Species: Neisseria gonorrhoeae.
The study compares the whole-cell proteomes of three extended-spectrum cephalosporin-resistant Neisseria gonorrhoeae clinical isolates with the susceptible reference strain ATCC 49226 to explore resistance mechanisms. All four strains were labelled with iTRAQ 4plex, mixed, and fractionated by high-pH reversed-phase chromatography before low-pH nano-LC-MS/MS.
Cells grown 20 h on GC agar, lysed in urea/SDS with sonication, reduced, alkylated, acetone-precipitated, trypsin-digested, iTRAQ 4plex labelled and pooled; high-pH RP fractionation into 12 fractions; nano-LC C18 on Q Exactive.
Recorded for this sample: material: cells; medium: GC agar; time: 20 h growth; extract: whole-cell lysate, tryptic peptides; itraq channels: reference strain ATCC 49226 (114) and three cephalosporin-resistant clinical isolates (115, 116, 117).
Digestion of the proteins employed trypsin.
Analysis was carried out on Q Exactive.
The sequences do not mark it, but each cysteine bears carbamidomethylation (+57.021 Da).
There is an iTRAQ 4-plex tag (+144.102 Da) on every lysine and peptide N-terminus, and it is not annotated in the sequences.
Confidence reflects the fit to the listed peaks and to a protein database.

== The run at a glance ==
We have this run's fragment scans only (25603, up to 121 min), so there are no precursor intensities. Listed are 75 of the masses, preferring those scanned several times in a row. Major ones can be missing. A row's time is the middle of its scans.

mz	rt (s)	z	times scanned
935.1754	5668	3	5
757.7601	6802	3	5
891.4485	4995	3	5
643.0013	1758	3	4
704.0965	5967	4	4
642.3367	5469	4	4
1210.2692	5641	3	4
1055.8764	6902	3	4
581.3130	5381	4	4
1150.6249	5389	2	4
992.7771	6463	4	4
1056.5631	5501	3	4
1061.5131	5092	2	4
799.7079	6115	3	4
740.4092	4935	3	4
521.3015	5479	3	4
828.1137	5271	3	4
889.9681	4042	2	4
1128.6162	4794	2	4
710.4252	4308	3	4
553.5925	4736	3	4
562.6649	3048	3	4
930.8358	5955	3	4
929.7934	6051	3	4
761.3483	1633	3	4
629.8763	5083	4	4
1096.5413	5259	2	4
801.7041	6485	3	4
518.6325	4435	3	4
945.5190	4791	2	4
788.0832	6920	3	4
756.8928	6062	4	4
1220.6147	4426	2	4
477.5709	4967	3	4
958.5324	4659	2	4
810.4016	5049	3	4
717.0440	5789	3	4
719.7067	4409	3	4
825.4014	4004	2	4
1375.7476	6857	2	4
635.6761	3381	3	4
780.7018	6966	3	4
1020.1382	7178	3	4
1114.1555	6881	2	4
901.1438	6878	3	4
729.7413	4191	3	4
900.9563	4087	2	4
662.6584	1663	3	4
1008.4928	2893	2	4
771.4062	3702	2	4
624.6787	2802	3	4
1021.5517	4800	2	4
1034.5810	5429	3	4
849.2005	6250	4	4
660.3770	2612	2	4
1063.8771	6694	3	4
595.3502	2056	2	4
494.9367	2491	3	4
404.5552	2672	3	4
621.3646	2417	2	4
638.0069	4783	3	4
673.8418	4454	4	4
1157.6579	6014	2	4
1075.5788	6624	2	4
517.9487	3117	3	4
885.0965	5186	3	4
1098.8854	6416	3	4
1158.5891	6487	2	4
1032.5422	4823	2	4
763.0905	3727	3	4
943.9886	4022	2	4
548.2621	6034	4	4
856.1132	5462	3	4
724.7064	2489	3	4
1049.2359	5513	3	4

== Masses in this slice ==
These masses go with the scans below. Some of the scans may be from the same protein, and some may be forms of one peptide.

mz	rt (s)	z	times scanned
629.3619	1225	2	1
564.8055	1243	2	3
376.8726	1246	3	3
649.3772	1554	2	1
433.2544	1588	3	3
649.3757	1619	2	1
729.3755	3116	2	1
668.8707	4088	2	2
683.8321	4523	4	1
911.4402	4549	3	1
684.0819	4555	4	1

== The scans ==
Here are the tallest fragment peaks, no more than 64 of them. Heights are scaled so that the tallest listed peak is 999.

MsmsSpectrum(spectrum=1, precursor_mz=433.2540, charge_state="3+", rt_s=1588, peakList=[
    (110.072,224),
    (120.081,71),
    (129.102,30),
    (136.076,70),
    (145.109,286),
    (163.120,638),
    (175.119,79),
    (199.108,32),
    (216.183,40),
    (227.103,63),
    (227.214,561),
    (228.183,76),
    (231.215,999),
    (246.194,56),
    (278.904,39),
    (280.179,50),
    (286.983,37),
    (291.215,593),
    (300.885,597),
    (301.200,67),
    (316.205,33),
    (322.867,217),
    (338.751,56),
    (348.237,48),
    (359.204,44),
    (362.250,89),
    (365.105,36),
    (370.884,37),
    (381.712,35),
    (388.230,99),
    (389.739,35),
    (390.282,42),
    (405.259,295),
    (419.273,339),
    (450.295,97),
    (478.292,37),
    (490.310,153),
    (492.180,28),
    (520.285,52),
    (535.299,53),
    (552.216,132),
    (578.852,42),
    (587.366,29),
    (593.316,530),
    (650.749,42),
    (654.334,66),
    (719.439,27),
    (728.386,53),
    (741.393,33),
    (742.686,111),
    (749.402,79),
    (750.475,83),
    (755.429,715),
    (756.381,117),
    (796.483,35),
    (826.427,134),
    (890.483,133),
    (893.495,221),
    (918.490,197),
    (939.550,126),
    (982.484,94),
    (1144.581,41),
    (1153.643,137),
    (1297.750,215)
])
Sequence: VDKFN(deam)NK
Probability correct: 98%
Protein: Large ribosomal subunit protein bL31 (rpmE, Q5F513)
Ion assignments:
m/z 291.215: y(1)
m/z 405.259: y(2)
m/z 520.285: y(3)
m/z 939.550: y(5)
m/z 359.204: b(2)
m/z 316.205: b(3) 2+
m/z 389.739: b(4) 2+
m/z 893.495: b(5)
m/z 388.230: y(2)-NH3
m/z 216.183: a(1)
m/z 1297.750: precursor
m/z 120.081: imm(F)
m/z 145.109: whole tag

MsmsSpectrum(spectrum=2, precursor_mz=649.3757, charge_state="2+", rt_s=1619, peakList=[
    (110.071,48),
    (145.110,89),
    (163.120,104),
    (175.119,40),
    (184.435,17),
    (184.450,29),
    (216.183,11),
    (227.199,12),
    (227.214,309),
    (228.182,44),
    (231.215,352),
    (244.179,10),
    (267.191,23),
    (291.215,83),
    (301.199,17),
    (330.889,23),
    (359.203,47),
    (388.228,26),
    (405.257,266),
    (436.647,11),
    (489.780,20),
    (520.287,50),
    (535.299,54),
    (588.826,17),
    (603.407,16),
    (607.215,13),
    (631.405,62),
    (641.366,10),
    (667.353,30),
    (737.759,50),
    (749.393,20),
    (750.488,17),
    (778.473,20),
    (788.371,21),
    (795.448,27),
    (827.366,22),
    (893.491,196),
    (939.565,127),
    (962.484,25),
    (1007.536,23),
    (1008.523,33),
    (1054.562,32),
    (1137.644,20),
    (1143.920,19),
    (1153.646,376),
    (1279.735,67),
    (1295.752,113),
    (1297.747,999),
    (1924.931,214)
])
Same neutral mass as scan 1, at another charge. Recurring here: that scan's b(2), b(5), y(1), y(2), y(3) and y(5).
Sequence: VDKFN(deam)NK
Probability correct: 99%
Protein: Large ribosomal subunit protein bL31 (rpmE, Q5F513)
Ion assignments:
m/z 291.215: y(1)
m/z 405.257: y(2)
m/z 520.287: y(3)
m/z 667.353: y(4)
m/z 939.565: y(5)
m/z 1054.562: y(6)
m/z 244.179: b(1)
m/z 359.203: b(2)
m/z 631.405: b(3)
m/z 778.473: b(4)
m/z 893.491: b(5)
m/z 1007.536: b(6)
m/z 388.228: y(2)-NH3
m/z 216.183: a(1)
m/z 603.407: a(3)
m/z 1297.747: precursor
m/z 535.299: int DKF
m/z 145.110: whole tag

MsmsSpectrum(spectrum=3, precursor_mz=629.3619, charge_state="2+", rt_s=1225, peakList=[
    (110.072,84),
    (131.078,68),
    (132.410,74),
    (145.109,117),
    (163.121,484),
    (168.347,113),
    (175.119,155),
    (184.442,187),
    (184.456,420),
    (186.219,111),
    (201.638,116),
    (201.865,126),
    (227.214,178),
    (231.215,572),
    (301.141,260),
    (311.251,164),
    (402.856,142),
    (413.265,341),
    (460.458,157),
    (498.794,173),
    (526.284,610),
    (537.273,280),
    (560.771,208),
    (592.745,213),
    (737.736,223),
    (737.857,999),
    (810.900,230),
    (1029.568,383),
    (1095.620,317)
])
Sequence: no confident match

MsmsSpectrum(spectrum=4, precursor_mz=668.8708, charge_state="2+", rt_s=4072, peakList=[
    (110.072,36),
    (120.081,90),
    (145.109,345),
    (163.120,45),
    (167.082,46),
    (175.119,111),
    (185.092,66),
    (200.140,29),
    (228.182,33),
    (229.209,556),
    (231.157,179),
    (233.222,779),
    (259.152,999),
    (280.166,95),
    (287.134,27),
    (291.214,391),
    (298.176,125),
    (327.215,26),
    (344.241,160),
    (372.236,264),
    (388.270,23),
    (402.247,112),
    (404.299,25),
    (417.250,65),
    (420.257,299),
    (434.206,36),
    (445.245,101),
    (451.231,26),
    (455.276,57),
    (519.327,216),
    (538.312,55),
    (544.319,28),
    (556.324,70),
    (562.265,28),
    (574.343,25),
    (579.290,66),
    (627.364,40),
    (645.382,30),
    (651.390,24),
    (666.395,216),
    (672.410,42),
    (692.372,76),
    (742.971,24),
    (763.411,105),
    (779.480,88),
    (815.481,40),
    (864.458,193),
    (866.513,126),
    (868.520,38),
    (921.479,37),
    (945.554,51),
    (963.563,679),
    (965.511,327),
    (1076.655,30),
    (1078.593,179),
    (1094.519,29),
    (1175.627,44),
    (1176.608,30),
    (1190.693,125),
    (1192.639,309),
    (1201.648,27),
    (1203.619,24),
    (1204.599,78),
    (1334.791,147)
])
Sequence: NITTALGAFER
Probability correct: 99%
Protein: Cytochrome c551 peroxidase (ccpA, A0A1D3HIT0)
Ion assignments:
m/z 175.119: y(1)
m/z 451.231: y(3)
m/z 579.290: y(5)
m/z 692.372: y(6)
m/z 763.411: y(7)
m/z 864.458: y(8)
m/z 965.511: y(9)
m/z 1078.593: y(10)
m/z 259.152: b(1)
m/z 372.236: b(2)
m/z 815.481: b(7)
m/z 287.134: y(2)-NH3
m/z 434.206: y(3)-NH3
m/z 562.265: y(5)-NH3
m/z 455.276: b(3)-H2O
m/z 556.324: b(4)-H2O
m/z 627.364: b(5)-H2O
m/z 231.157: a(1)
m/z 344.241: a(2)
m/z 120.081: imm(F)
m/z 145.109: whole tag

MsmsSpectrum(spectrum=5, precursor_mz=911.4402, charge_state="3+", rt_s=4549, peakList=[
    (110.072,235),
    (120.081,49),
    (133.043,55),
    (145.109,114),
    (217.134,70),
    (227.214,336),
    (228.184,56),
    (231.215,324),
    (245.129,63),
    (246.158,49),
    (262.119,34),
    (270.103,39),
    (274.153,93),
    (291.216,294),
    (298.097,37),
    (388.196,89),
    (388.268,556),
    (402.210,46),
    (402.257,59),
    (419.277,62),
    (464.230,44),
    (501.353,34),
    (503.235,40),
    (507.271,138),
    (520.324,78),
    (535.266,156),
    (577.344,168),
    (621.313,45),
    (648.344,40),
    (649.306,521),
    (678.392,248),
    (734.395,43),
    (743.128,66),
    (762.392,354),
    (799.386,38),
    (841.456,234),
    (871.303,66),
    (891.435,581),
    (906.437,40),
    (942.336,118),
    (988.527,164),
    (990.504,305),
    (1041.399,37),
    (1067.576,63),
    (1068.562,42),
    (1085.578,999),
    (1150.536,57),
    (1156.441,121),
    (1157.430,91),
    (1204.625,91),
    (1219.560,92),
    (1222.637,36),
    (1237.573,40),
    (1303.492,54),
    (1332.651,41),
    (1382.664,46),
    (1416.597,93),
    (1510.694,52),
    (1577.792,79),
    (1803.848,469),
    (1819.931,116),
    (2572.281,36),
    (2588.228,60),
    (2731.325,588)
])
Sequence: ENFNIEVCSLCHPFYTGTQK
Probability correct: 99%
Protein: Large ribosomal subunit protein bL31 (rpmE, Q5F513)
Ion assignments:
m/z 291.216: y(1)
m/z 419.277: y(2)
m/z 520.324: y(3)
m/z 577.344: y(4)
m/z 678.392: y(5)
m/z 841.456: y(6)
m/z 988.527: y(7)
m/z 1085.578: y(8)
m/z 1222.637: y(9)
m/z 1382.664: y(10)
m/z 274.153: b(1)
m/z 388.196: b(2)
m/z 535.266: b(3)
m/z 649.306: b(4)
m/z 762.392: b(5)
m/z 891.435: b(6)
m/z 990.504: b(7)
m/z 1150.536: b(8)
m/z 1237.573: b(9)
m/z 1510.694: b(11)
m/z 1067.576: y(8)-H2O
m/z 1204.625: y(9)-H2O
m/z 1219.560: b(9)-H2O
m/z 1332.651: b(10)-H2O
m/z 246.158: a(1)
m/z 507.271: a(3)
m/z 621.313: a(4)
m/z 734.395: a(5)
m/z 217.134: int PF-CO
m/z 245.129: int PF
m/z 262.119: int NF
m/z 270.103: int CH-CO
m/z 298.097: int CH
m/z 110.072: imm(H)
m/z 120.081: imm(F)
m/z 133.043: imm(C(cam))
m/z 145.109: whole tag

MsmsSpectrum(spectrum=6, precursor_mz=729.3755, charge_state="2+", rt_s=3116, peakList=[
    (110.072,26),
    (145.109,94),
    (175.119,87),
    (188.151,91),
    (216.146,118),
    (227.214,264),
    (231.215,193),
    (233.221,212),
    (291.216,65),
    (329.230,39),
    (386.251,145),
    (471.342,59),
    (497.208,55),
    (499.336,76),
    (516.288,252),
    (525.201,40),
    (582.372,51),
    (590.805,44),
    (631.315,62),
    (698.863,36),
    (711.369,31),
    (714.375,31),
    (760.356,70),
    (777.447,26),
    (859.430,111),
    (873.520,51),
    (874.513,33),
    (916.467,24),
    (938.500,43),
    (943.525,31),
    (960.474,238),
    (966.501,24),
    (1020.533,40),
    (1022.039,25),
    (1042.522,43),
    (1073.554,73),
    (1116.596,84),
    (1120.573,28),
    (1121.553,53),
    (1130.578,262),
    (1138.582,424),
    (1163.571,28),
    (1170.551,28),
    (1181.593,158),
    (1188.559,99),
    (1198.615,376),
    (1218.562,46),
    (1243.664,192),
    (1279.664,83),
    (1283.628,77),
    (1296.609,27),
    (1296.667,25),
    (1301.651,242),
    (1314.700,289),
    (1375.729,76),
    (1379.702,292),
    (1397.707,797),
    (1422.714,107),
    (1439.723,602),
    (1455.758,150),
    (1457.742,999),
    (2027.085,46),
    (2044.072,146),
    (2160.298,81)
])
Sequence: unidentified
Part of the spectrum fits: ALGLTVEDAQAAR, 2+, precursor 729.91. Ions: y(1) 175.119, b(2) 329.230, b(3) 386.251, b(4) 499.336, y(5) 516.288, y(6) 631.315, y(7) 760.356, y(8) 859.430, b(8) 943.525, y(9) 960.474, y(10) 1073.554, y(11) 1130.578, y(12) 1243.664

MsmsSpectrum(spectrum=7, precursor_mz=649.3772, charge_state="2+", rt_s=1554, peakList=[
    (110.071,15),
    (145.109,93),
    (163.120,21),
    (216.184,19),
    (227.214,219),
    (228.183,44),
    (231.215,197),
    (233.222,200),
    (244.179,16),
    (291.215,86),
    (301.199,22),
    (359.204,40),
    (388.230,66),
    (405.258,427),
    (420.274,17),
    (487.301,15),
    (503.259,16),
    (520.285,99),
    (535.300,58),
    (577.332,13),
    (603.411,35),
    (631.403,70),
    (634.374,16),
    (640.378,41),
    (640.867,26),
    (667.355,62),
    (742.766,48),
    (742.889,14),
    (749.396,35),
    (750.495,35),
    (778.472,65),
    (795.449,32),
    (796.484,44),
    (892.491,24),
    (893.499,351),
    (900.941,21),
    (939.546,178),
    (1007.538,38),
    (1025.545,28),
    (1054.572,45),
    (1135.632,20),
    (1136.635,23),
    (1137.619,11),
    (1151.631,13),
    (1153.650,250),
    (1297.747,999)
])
Same neutral mass as scan 1, at another charge. Shared peaks include that scan's b(2), b(5), y(1), y(2), y(3) and y(5).
Sequence: VDKFN(deam)NK
Probability correct: 99%
Protein: Large ribosomal subunit protein bL31 (rpmE, Q5F513)
Ion assignments:
m/z 291.215: y(1)
m/z 405.258: y(2)
m/z 520.285: y(3)
m/z 667.355: y(4)
m/z 939.546: y(5)
m/z 1054.572: y(6)
m/z 244.179: b(1)
m/z 359.204: b(2)
m/z 631.403: b(3)
m/z 778.472: b(4)
m/z 893.499: b(5)
m/z 1007.538: b(6)
m/z 388.230: y(2)-NH3
m/z 503.259: y(3)-NH3
m/z 216.184: a(1)
m/z 603.411: a(3)
m/z 640.378: precursor-H2O 2+
m/z 640.867: precursor-NH3 2+
m/z 1297.747: precursor
m/z 535.300: int DKF
m/z 145.109: whole tag

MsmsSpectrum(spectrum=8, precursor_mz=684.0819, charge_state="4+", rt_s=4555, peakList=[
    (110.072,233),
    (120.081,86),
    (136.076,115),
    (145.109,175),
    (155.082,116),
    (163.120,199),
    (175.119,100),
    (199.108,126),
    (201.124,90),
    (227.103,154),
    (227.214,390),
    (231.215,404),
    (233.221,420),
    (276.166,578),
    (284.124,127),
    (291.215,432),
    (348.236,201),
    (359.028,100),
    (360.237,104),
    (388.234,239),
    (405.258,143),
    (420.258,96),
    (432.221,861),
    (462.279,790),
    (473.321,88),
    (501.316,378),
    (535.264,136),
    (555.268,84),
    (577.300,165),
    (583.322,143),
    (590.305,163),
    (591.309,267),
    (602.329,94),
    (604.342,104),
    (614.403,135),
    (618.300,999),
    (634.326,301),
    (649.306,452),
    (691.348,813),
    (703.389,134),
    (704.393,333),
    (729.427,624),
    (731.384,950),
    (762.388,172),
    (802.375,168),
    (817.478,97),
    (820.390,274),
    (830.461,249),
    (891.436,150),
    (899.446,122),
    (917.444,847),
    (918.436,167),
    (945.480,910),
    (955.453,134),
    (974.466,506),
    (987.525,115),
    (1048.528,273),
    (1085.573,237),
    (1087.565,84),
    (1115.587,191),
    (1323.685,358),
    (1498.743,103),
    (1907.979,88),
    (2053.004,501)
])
Sequence: ENFNIEVCSLCHPFYTGTQK selected as M+1
Probability correct: 90%
Protein: Large ribosomal subunit protein bL31 (rpmE, Q5F513)
Ion assignments:
m/z 291.215: y(1)
m/z 1085.573: y(8)
m/z 820.390: y(19) 3+
m/z 535.264: b(3)
m/z 649.306: b(4)
m/z 762.388: b(5)
m/z 891.436: b(6)
m/z 110.072: imm(H)
m/z 120.081: imm(F)
m/z 136.076: imm(Y)
m/z 145.109: whole tag

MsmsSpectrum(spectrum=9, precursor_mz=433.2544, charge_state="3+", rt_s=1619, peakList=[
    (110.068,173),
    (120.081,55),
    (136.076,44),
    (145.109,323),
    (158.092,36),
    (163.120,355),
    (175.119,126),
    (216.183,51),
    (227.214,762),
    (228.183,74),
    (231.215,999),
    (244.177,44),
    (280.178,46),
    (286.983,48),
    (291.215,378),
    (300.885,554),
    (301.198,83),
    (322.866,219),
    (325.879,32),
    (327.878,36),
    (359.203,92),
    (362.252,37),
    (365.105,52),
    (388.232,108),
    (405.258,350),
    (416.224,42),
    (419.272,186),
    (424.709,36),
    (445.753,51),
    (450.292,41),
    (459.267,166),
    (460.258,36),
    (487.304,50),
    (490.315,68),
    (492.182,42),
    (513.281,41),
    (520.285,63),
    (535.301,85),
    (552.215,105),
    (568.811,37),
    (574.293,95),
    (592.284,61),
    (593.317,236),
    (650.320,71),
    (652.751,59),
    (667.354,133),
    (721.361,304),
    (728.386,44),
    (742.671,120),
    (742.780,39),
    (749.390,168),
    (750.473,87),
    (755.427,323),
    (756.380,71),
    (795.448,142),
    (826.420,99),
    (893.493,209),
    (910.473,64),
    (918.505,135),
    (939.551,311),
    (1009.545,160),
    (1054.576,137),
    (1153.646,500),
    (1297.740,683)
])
Same precursor as scan 1. Shared peaks include that scan's b(2), b(5), y(1), y(2), y(3) and y(5).
Sequence: VDKFN(deam)NK
Probability correct: 99%
Protein: Large ribosomal subunit protein bL31 (rpmE, Q5F513)
Ion assignments:
m/z 291.215: y(1)
m/z 405.258: y(2)
m/z 520.285: y(3)
m/z 667.354: y(4)
m/z 939.551: y(5)
m/z 1054.576: y(6)
m/z 244.177: b(1)
m/z 359.203: b(2)
m/z 893.493: b(5)
m/z 388.232: y(2)-NH3
m/z 650.320: y(4)-NH3
m/z 216.183: a(1)
m/z 1297.740: precursor
m/z 120.081: imm(F)
m/z 145.109: whole tag

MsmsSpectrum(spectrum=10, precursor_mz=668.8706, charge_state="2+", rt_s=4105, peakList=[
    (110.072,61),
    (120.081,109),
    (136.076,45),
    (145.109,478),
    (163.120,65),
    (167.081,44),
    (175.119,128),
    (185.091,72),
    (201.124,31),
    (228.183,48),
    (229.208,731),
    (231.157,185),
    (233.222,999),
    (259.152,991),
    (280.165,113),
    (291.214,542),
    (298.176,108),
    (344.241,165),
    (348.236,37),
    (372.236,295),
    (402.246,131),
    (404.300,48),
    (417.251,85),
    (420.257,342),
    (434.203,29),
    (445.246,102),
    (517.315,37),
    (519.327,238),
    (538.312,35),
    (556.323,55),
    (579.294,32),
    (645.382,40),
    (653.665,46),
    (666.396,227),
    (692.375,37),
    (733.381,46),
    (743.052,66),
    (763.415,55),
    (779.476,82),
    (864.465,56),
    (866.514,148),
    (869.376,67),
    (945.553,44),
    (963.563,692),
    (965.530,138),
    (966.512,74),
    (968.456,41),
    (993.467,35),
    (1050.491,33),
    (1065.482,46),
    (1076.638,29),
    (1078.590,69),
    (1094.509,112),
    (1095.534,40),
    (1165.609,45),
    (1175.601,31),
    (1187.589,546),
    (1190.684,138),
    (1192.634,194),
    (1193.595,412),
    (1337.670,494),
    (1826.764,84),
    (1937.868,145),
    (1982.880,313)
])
The same precursor as scan 4. The peaks in common include scan 4's b(1), b(2), y(1), y(5), y(6), y(7), y(8) and y(10).
Sequence: NITTALGAFER
Probability correct: 99%
Protein: Cytochrome c551 peroxidase (ccpA, A0A1D3HIT0)
Ion assignments:
m/z 175.119: y(1)
m/z 579.294: y(5)
m/z 692.375: y(6)
m/z 763.415: y(7)
m/z 864.465: y(8)
m/z 1078.590: y(10)
m/z 259.152: b(1)
m/z 372.236: b(2)
m/z 645.382: b(5)
m/z 434.203: y(3)-NH3
m/z 556.323: b(4)-H2O
m/z 231.157: a(1)
m/z 344.241: a(2)
m/z 120.081: imm(F)
m/z 145.109: whole tag

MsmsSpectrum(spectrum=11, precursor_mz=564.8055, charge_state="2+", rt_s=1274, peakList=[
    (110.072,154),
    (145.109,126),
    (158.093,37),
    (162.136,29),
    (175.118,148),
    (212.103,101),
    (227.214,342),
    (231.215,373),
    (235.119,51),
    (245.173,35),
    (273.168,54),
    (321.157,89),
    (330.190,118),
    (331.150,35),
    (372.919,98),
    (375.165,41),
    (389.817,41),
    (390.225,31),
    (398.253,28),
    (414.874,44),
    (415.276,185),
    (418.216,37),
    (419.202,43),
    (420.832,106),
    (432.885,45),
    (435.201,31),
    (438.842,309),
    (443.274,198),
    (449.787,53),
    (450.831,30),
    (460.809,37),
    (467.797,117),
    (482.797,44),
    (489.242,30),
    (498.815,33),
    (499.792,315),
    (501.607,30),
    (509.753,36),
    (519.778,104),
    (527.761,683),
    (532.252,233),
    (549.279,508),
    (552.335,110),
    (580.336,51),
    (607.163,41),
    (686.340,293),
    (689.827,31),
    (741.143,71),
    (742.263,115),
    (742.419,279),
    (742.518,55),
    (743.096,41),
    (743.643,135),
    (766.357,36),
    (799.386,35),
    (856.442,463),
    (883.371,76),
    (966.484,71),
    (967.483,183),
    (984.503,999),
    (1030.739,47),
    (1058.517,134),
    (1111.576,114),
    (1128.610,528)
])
Sequence: QGIHPNYR
Probability correct: 99%
Protein: Large ribosomal subunit protein bL31 (rpmE, Q5F513)
Ion assignments:
m/z 175.118: y(1)
m/z 549.279: y(4)
m/z 686.340: y(5)
m/z 856.442: y(7)
m/z 273.168: b(1)
m/z 330.190: b(2)
m/z 443.274: b(3)
m/z 580.336: b(4)
m/z 158.093: y(1)-NH3
m/z 321.157: y(2)-NH3
m/z 435.201: y(3)-NH3
m/z 532.252: y(4)-NH3
m/z 245.173: a(1)
m/z 415.276: a(3)
m/z 552.335: a(4)
m/z 1128.610: precursor
m/z 375.165: int PNY
m/z 110.072: imm(H)
m/z 145.109: whole tag

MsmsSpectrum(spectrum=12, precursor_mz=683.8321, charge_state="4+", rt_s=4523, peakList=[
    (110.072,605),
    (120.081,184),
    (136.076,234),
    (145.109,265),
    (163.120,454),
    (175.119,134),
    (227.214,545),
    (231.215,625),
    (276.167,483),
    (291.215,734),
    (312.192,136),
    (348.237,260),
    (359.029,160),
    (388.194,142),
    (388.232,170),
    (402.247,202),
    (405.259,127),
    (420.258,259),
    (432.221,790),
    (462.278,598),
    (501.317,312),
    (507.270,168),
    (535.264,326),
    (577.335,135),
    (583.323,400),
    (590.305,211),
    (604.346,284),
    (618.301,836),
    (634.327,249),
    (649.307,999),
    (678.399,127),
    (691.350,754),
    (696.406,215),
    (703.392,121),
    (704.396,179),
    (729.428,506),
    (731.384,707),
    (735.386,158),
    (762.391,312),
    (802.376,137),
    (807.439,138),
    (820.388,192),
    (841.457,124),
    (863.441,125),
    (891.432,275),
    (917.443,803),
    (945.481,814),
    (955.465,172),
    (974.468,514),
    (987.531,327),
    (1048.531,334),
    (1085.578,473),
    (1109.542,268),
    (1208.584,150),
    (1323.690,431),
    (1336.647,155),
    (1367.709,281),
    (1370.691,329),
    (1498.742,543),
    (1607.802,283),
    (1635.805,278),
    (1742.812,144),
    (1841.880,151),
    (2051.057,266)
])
Same neutral mass as scan 5, in a different charge state and at about the same time. Shared peaks include scan 5's b(4), b(5), b(6), y(1), y(4), y(5), y(6) and y(8).
Sequence: ENFNIEVCSLCHPFYTGTQK
Probability correct: 99%
Protein: Large ribosomal subunit protein bL31 (rpmE, Q5F513)
Ion assignments:
m/z 291.215: y(1)
m/z 577.335: y(4)
m/z 678.399: y(5)
m/z 841.457: y(6)
m/z 1085.578: y(8)
m/z 1742.812: y(13)
m/z 1841.880: y(14)
m/z 820.388: y(19) 3+
m/z 388.194: b(2)
m/z 535.264: b(3)
m/z 649.307: b(4)
m/z 762.391: b(5)
m/z 891.432: b(6)
m/z 402.247: y(2)-NH3
m/z 507.270: a(3)
m/z 863.441: a(6)
m/z 110.072: imm(H)
m/z 120.081: imm(F)
m/z 136.076: imm(Y)
m/z 145.109: whole tag

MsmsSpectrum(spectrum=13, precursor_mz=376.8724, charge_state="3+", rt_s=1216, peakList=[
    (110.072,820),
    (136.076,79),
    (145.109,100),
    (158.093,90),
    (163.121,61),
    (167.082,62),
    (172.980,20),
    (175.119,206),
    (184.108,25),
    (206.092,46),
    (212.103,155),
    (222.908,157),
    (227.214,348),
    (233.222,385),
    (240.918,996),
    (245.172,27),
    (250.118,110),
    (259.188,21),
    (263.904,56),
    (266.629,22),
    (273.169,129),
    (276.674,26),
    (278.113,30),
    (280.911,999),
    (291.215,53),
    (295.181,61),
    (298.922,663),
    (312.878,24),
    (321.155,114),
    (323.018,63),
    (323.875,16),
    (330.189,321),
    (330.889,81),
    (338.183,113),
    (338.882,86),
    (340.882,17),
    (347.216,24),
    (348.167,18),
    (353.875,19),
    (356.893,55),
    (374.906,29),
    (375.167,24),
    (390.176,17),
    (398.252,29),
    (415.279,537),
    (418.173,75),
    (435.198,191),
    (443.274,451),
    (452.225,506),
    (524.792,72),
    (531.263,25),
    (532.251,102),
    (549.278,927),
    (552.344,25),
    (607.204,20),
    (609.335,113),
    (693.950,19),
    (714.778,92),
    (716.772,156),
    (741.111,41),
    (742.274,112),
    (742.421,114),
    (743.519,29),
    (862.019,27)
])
Same neutral mass as scan 11, at another charge. Shared peaks include scan 11's b(1), b(2), b(3), y(1) and y(4).
Sequence: QGIHPNYR
Probability correct: 99%
Protein: Large ribosomal subunit protein bL31 (rpmE, Q5F513)
Ion assignments:
m/z 175.119: y(1)
m/z 338.183: y(2)
m/z 452.225: y(3)
m/z 549.278: y(4)
m/z 273.169: b(1)
m/z 330.189: b(2)
m/z 443.274: b(3)
m/z 158.093: y(1)-NH3
m/z 321.155: y(2)-NH3
m/z 435.198: y(3)-NH3
m/z 532.251: y(4)-NH3
m/z 266.629: y(4)-NH3 2+
m/z 245.172: a(1)
m/z 415.279: a(3)
m/z 184.108: int PN-CO
m/z 212.103: int PN
m/z 250.118: int NY-CO
m/z 278.113: int NY
m/z 375.167: int PNY
m/z 110.072: imm(H)
m/z 136.076: imm(Y)
m/z 145.109: whole tag

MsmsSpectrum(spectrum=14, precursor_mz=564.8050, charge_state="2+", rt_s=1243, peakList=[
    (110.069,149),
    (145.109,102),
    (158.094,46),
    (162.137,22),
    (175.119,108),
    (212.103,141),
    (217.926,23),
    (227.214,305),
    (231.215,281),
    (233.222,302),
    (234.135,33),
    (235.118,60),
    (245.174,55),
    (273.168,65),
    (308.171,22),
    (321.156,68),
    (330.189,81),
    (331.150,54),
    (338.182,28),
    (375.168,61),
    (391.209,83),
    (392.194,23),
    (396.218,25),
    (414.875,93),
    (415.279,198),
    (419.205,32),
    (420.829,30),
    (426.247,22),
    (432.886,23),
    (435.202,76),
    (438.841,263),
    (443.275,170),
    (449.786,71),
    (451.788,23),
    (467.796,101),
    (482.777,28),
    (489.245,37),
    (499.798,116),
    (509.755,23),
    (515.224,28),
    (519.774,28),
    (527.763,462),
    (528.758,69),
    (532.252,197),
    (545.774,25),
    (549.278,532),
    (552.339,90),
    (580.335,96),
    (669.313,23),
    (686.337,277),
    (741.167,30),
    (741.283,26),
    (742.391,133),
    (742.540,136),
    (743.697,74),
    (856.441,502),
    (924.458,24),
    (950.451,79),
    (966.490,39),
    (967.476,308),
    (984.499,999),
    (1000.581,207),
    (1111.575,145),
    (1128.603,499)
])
Same neutral mass as scan 13, in a different charge state and at about the same time. Recurring here: scan 13's b(1), b(2), b(3), y(1), y(2) and y(4).
Sequence: QGIHPNYR
Probability correct: 99%
Protein: Large ribosomal subunit protein bL31 (rpmE, Q5F513)
Ion assignments:
m/z 175.119: y(1)
m/z 338.182: y(2)
m/z 549.278: y(4)
m/z 686.337: y(5)
m/z 856.441: y(7)
m/z 273.168: b(1)
m/z 330.189: b(2)
m/z 443.275: b(3)
m/z 580.335: b(4)
m/z 396.218: b(6) 2+
m/z 158.094: y(1)-NH3
m/z 321.156: y(2)-NH3
m/z 435.202: y(3)-NH3
m/z 532.252: y(4)-NH3
m/z 669.313: y(5)-NH3
m/z 426.247: b(3)-NH3
m/z 245.174: a(1)
m/z 415.279: a(3)
m/z 552.339: a(4)
m/z 1128.603: precursor
m/z 308.171: int GIH
m/z 375.168: int PNY
m/z 145.109: whole tag

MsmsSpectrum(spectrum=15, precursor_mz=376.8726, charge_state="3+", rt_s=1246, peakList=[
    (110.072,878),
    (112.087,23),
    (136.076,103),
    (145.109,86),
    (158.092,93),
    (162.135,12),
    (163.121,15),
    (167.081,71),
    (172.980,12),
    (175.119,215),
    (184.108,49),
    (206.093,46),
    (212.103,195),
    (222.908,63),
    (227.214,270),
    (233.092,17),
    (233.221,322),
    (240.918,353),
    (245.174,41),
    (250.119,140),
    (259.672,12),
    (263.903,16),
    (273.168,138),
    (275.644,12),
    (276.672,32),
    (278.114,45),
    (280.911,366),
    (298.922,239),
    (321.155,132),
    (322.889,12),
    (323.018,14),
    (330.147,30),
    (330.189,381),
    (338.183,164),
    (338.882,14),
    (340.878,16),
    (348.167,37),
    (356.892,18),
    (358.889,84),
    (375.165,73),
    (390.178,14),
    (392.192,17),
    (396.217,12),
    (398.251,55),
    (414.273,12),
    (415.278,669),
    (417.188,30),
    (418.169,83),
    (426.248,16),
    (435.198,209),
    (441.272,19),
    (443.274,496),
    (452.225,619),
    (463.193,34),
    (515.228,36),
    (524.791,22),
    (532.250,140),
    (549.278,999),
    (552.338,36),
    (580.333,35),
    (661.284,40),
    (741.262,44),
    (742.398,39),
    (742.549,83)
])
Same neutral mass as scan 11, at another charge and at about the same time. Recurring here: scan 11's b(1), b(2), b(3), b(4), y(1) and y(4).
Sequence: QGIHPNYR
Probability correct: 99%
Protein: Large ribosomal subunit protein bL31 (rpmE, Q5F513)
Ion assignments:
m/z 175.119: y(1)
m/z 338.183: y(2)
m/z 452.225: y(3)
m/z 549.278: y(4)
m/z 273.168: b(1)
m/z 330.189: b(2)
m/z 443.274: b(3)
m/z 580.333: b(4)
m/z 396.217: b(6) 2+
m/z 158.092: y(1)-NH3
m/z 321.155: y(2)-NH3
m/z 435.198: y(3)-NH3
m/z 532.250: y(4)-NH3
m/z 426.248: b(3)-NH3
m/z 245.174: a(1)
m/z 415.278: a(3)
m/z 552.338: a(4)
m/z 184.108: int PN-CO
m/z 212.103: int PN
m/z 250.119: int NY-CO
m/z 278.114: int NY
m/z 375.165: int PNY
m/z 110.072: imm(H)
m/z 112.087: imm(R-NH3)
m/z 136.076: imm(Y)
m/z 145.109: whole tag

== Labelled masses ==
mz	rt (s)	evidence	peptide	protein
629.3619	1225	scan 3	unassigned	-
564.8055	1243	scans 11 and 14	QGIHPNYR	rpmE
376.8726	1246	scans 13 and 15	QGIHPNYR	rpmE
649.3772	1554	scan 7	VDKFN(deam)NK	rpmE
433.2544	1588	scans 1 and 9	VDKFN(deam)NK	rpmE
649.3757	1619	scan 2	VDKFN(deam)NK	rpmE
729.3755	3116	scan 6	unassigned	-
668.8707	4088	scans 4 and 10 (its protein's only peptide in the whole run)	NITTALGAFER	ccpA (rests on one peptide)
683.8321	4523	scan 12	ENFNIEVCSLCHPFYTGTQK	rpmE
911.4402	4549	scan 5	ENFNIEVCSLCHPFYTGTQK	rpmE
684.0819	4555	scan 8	ENFNIEVCSLCHPFYTGTQK selected as M+1	rpmE

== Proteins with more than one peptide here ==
- Scans 1, 2, 5, 7, 8, 9, 11, 12, 13, 14 and 15: 3 peptides of Large ribosomal subunit protein bL31 (rpmE, Q5F513). These scans cover residues 3-10, 31-50 and 58-64 of its 71 residues.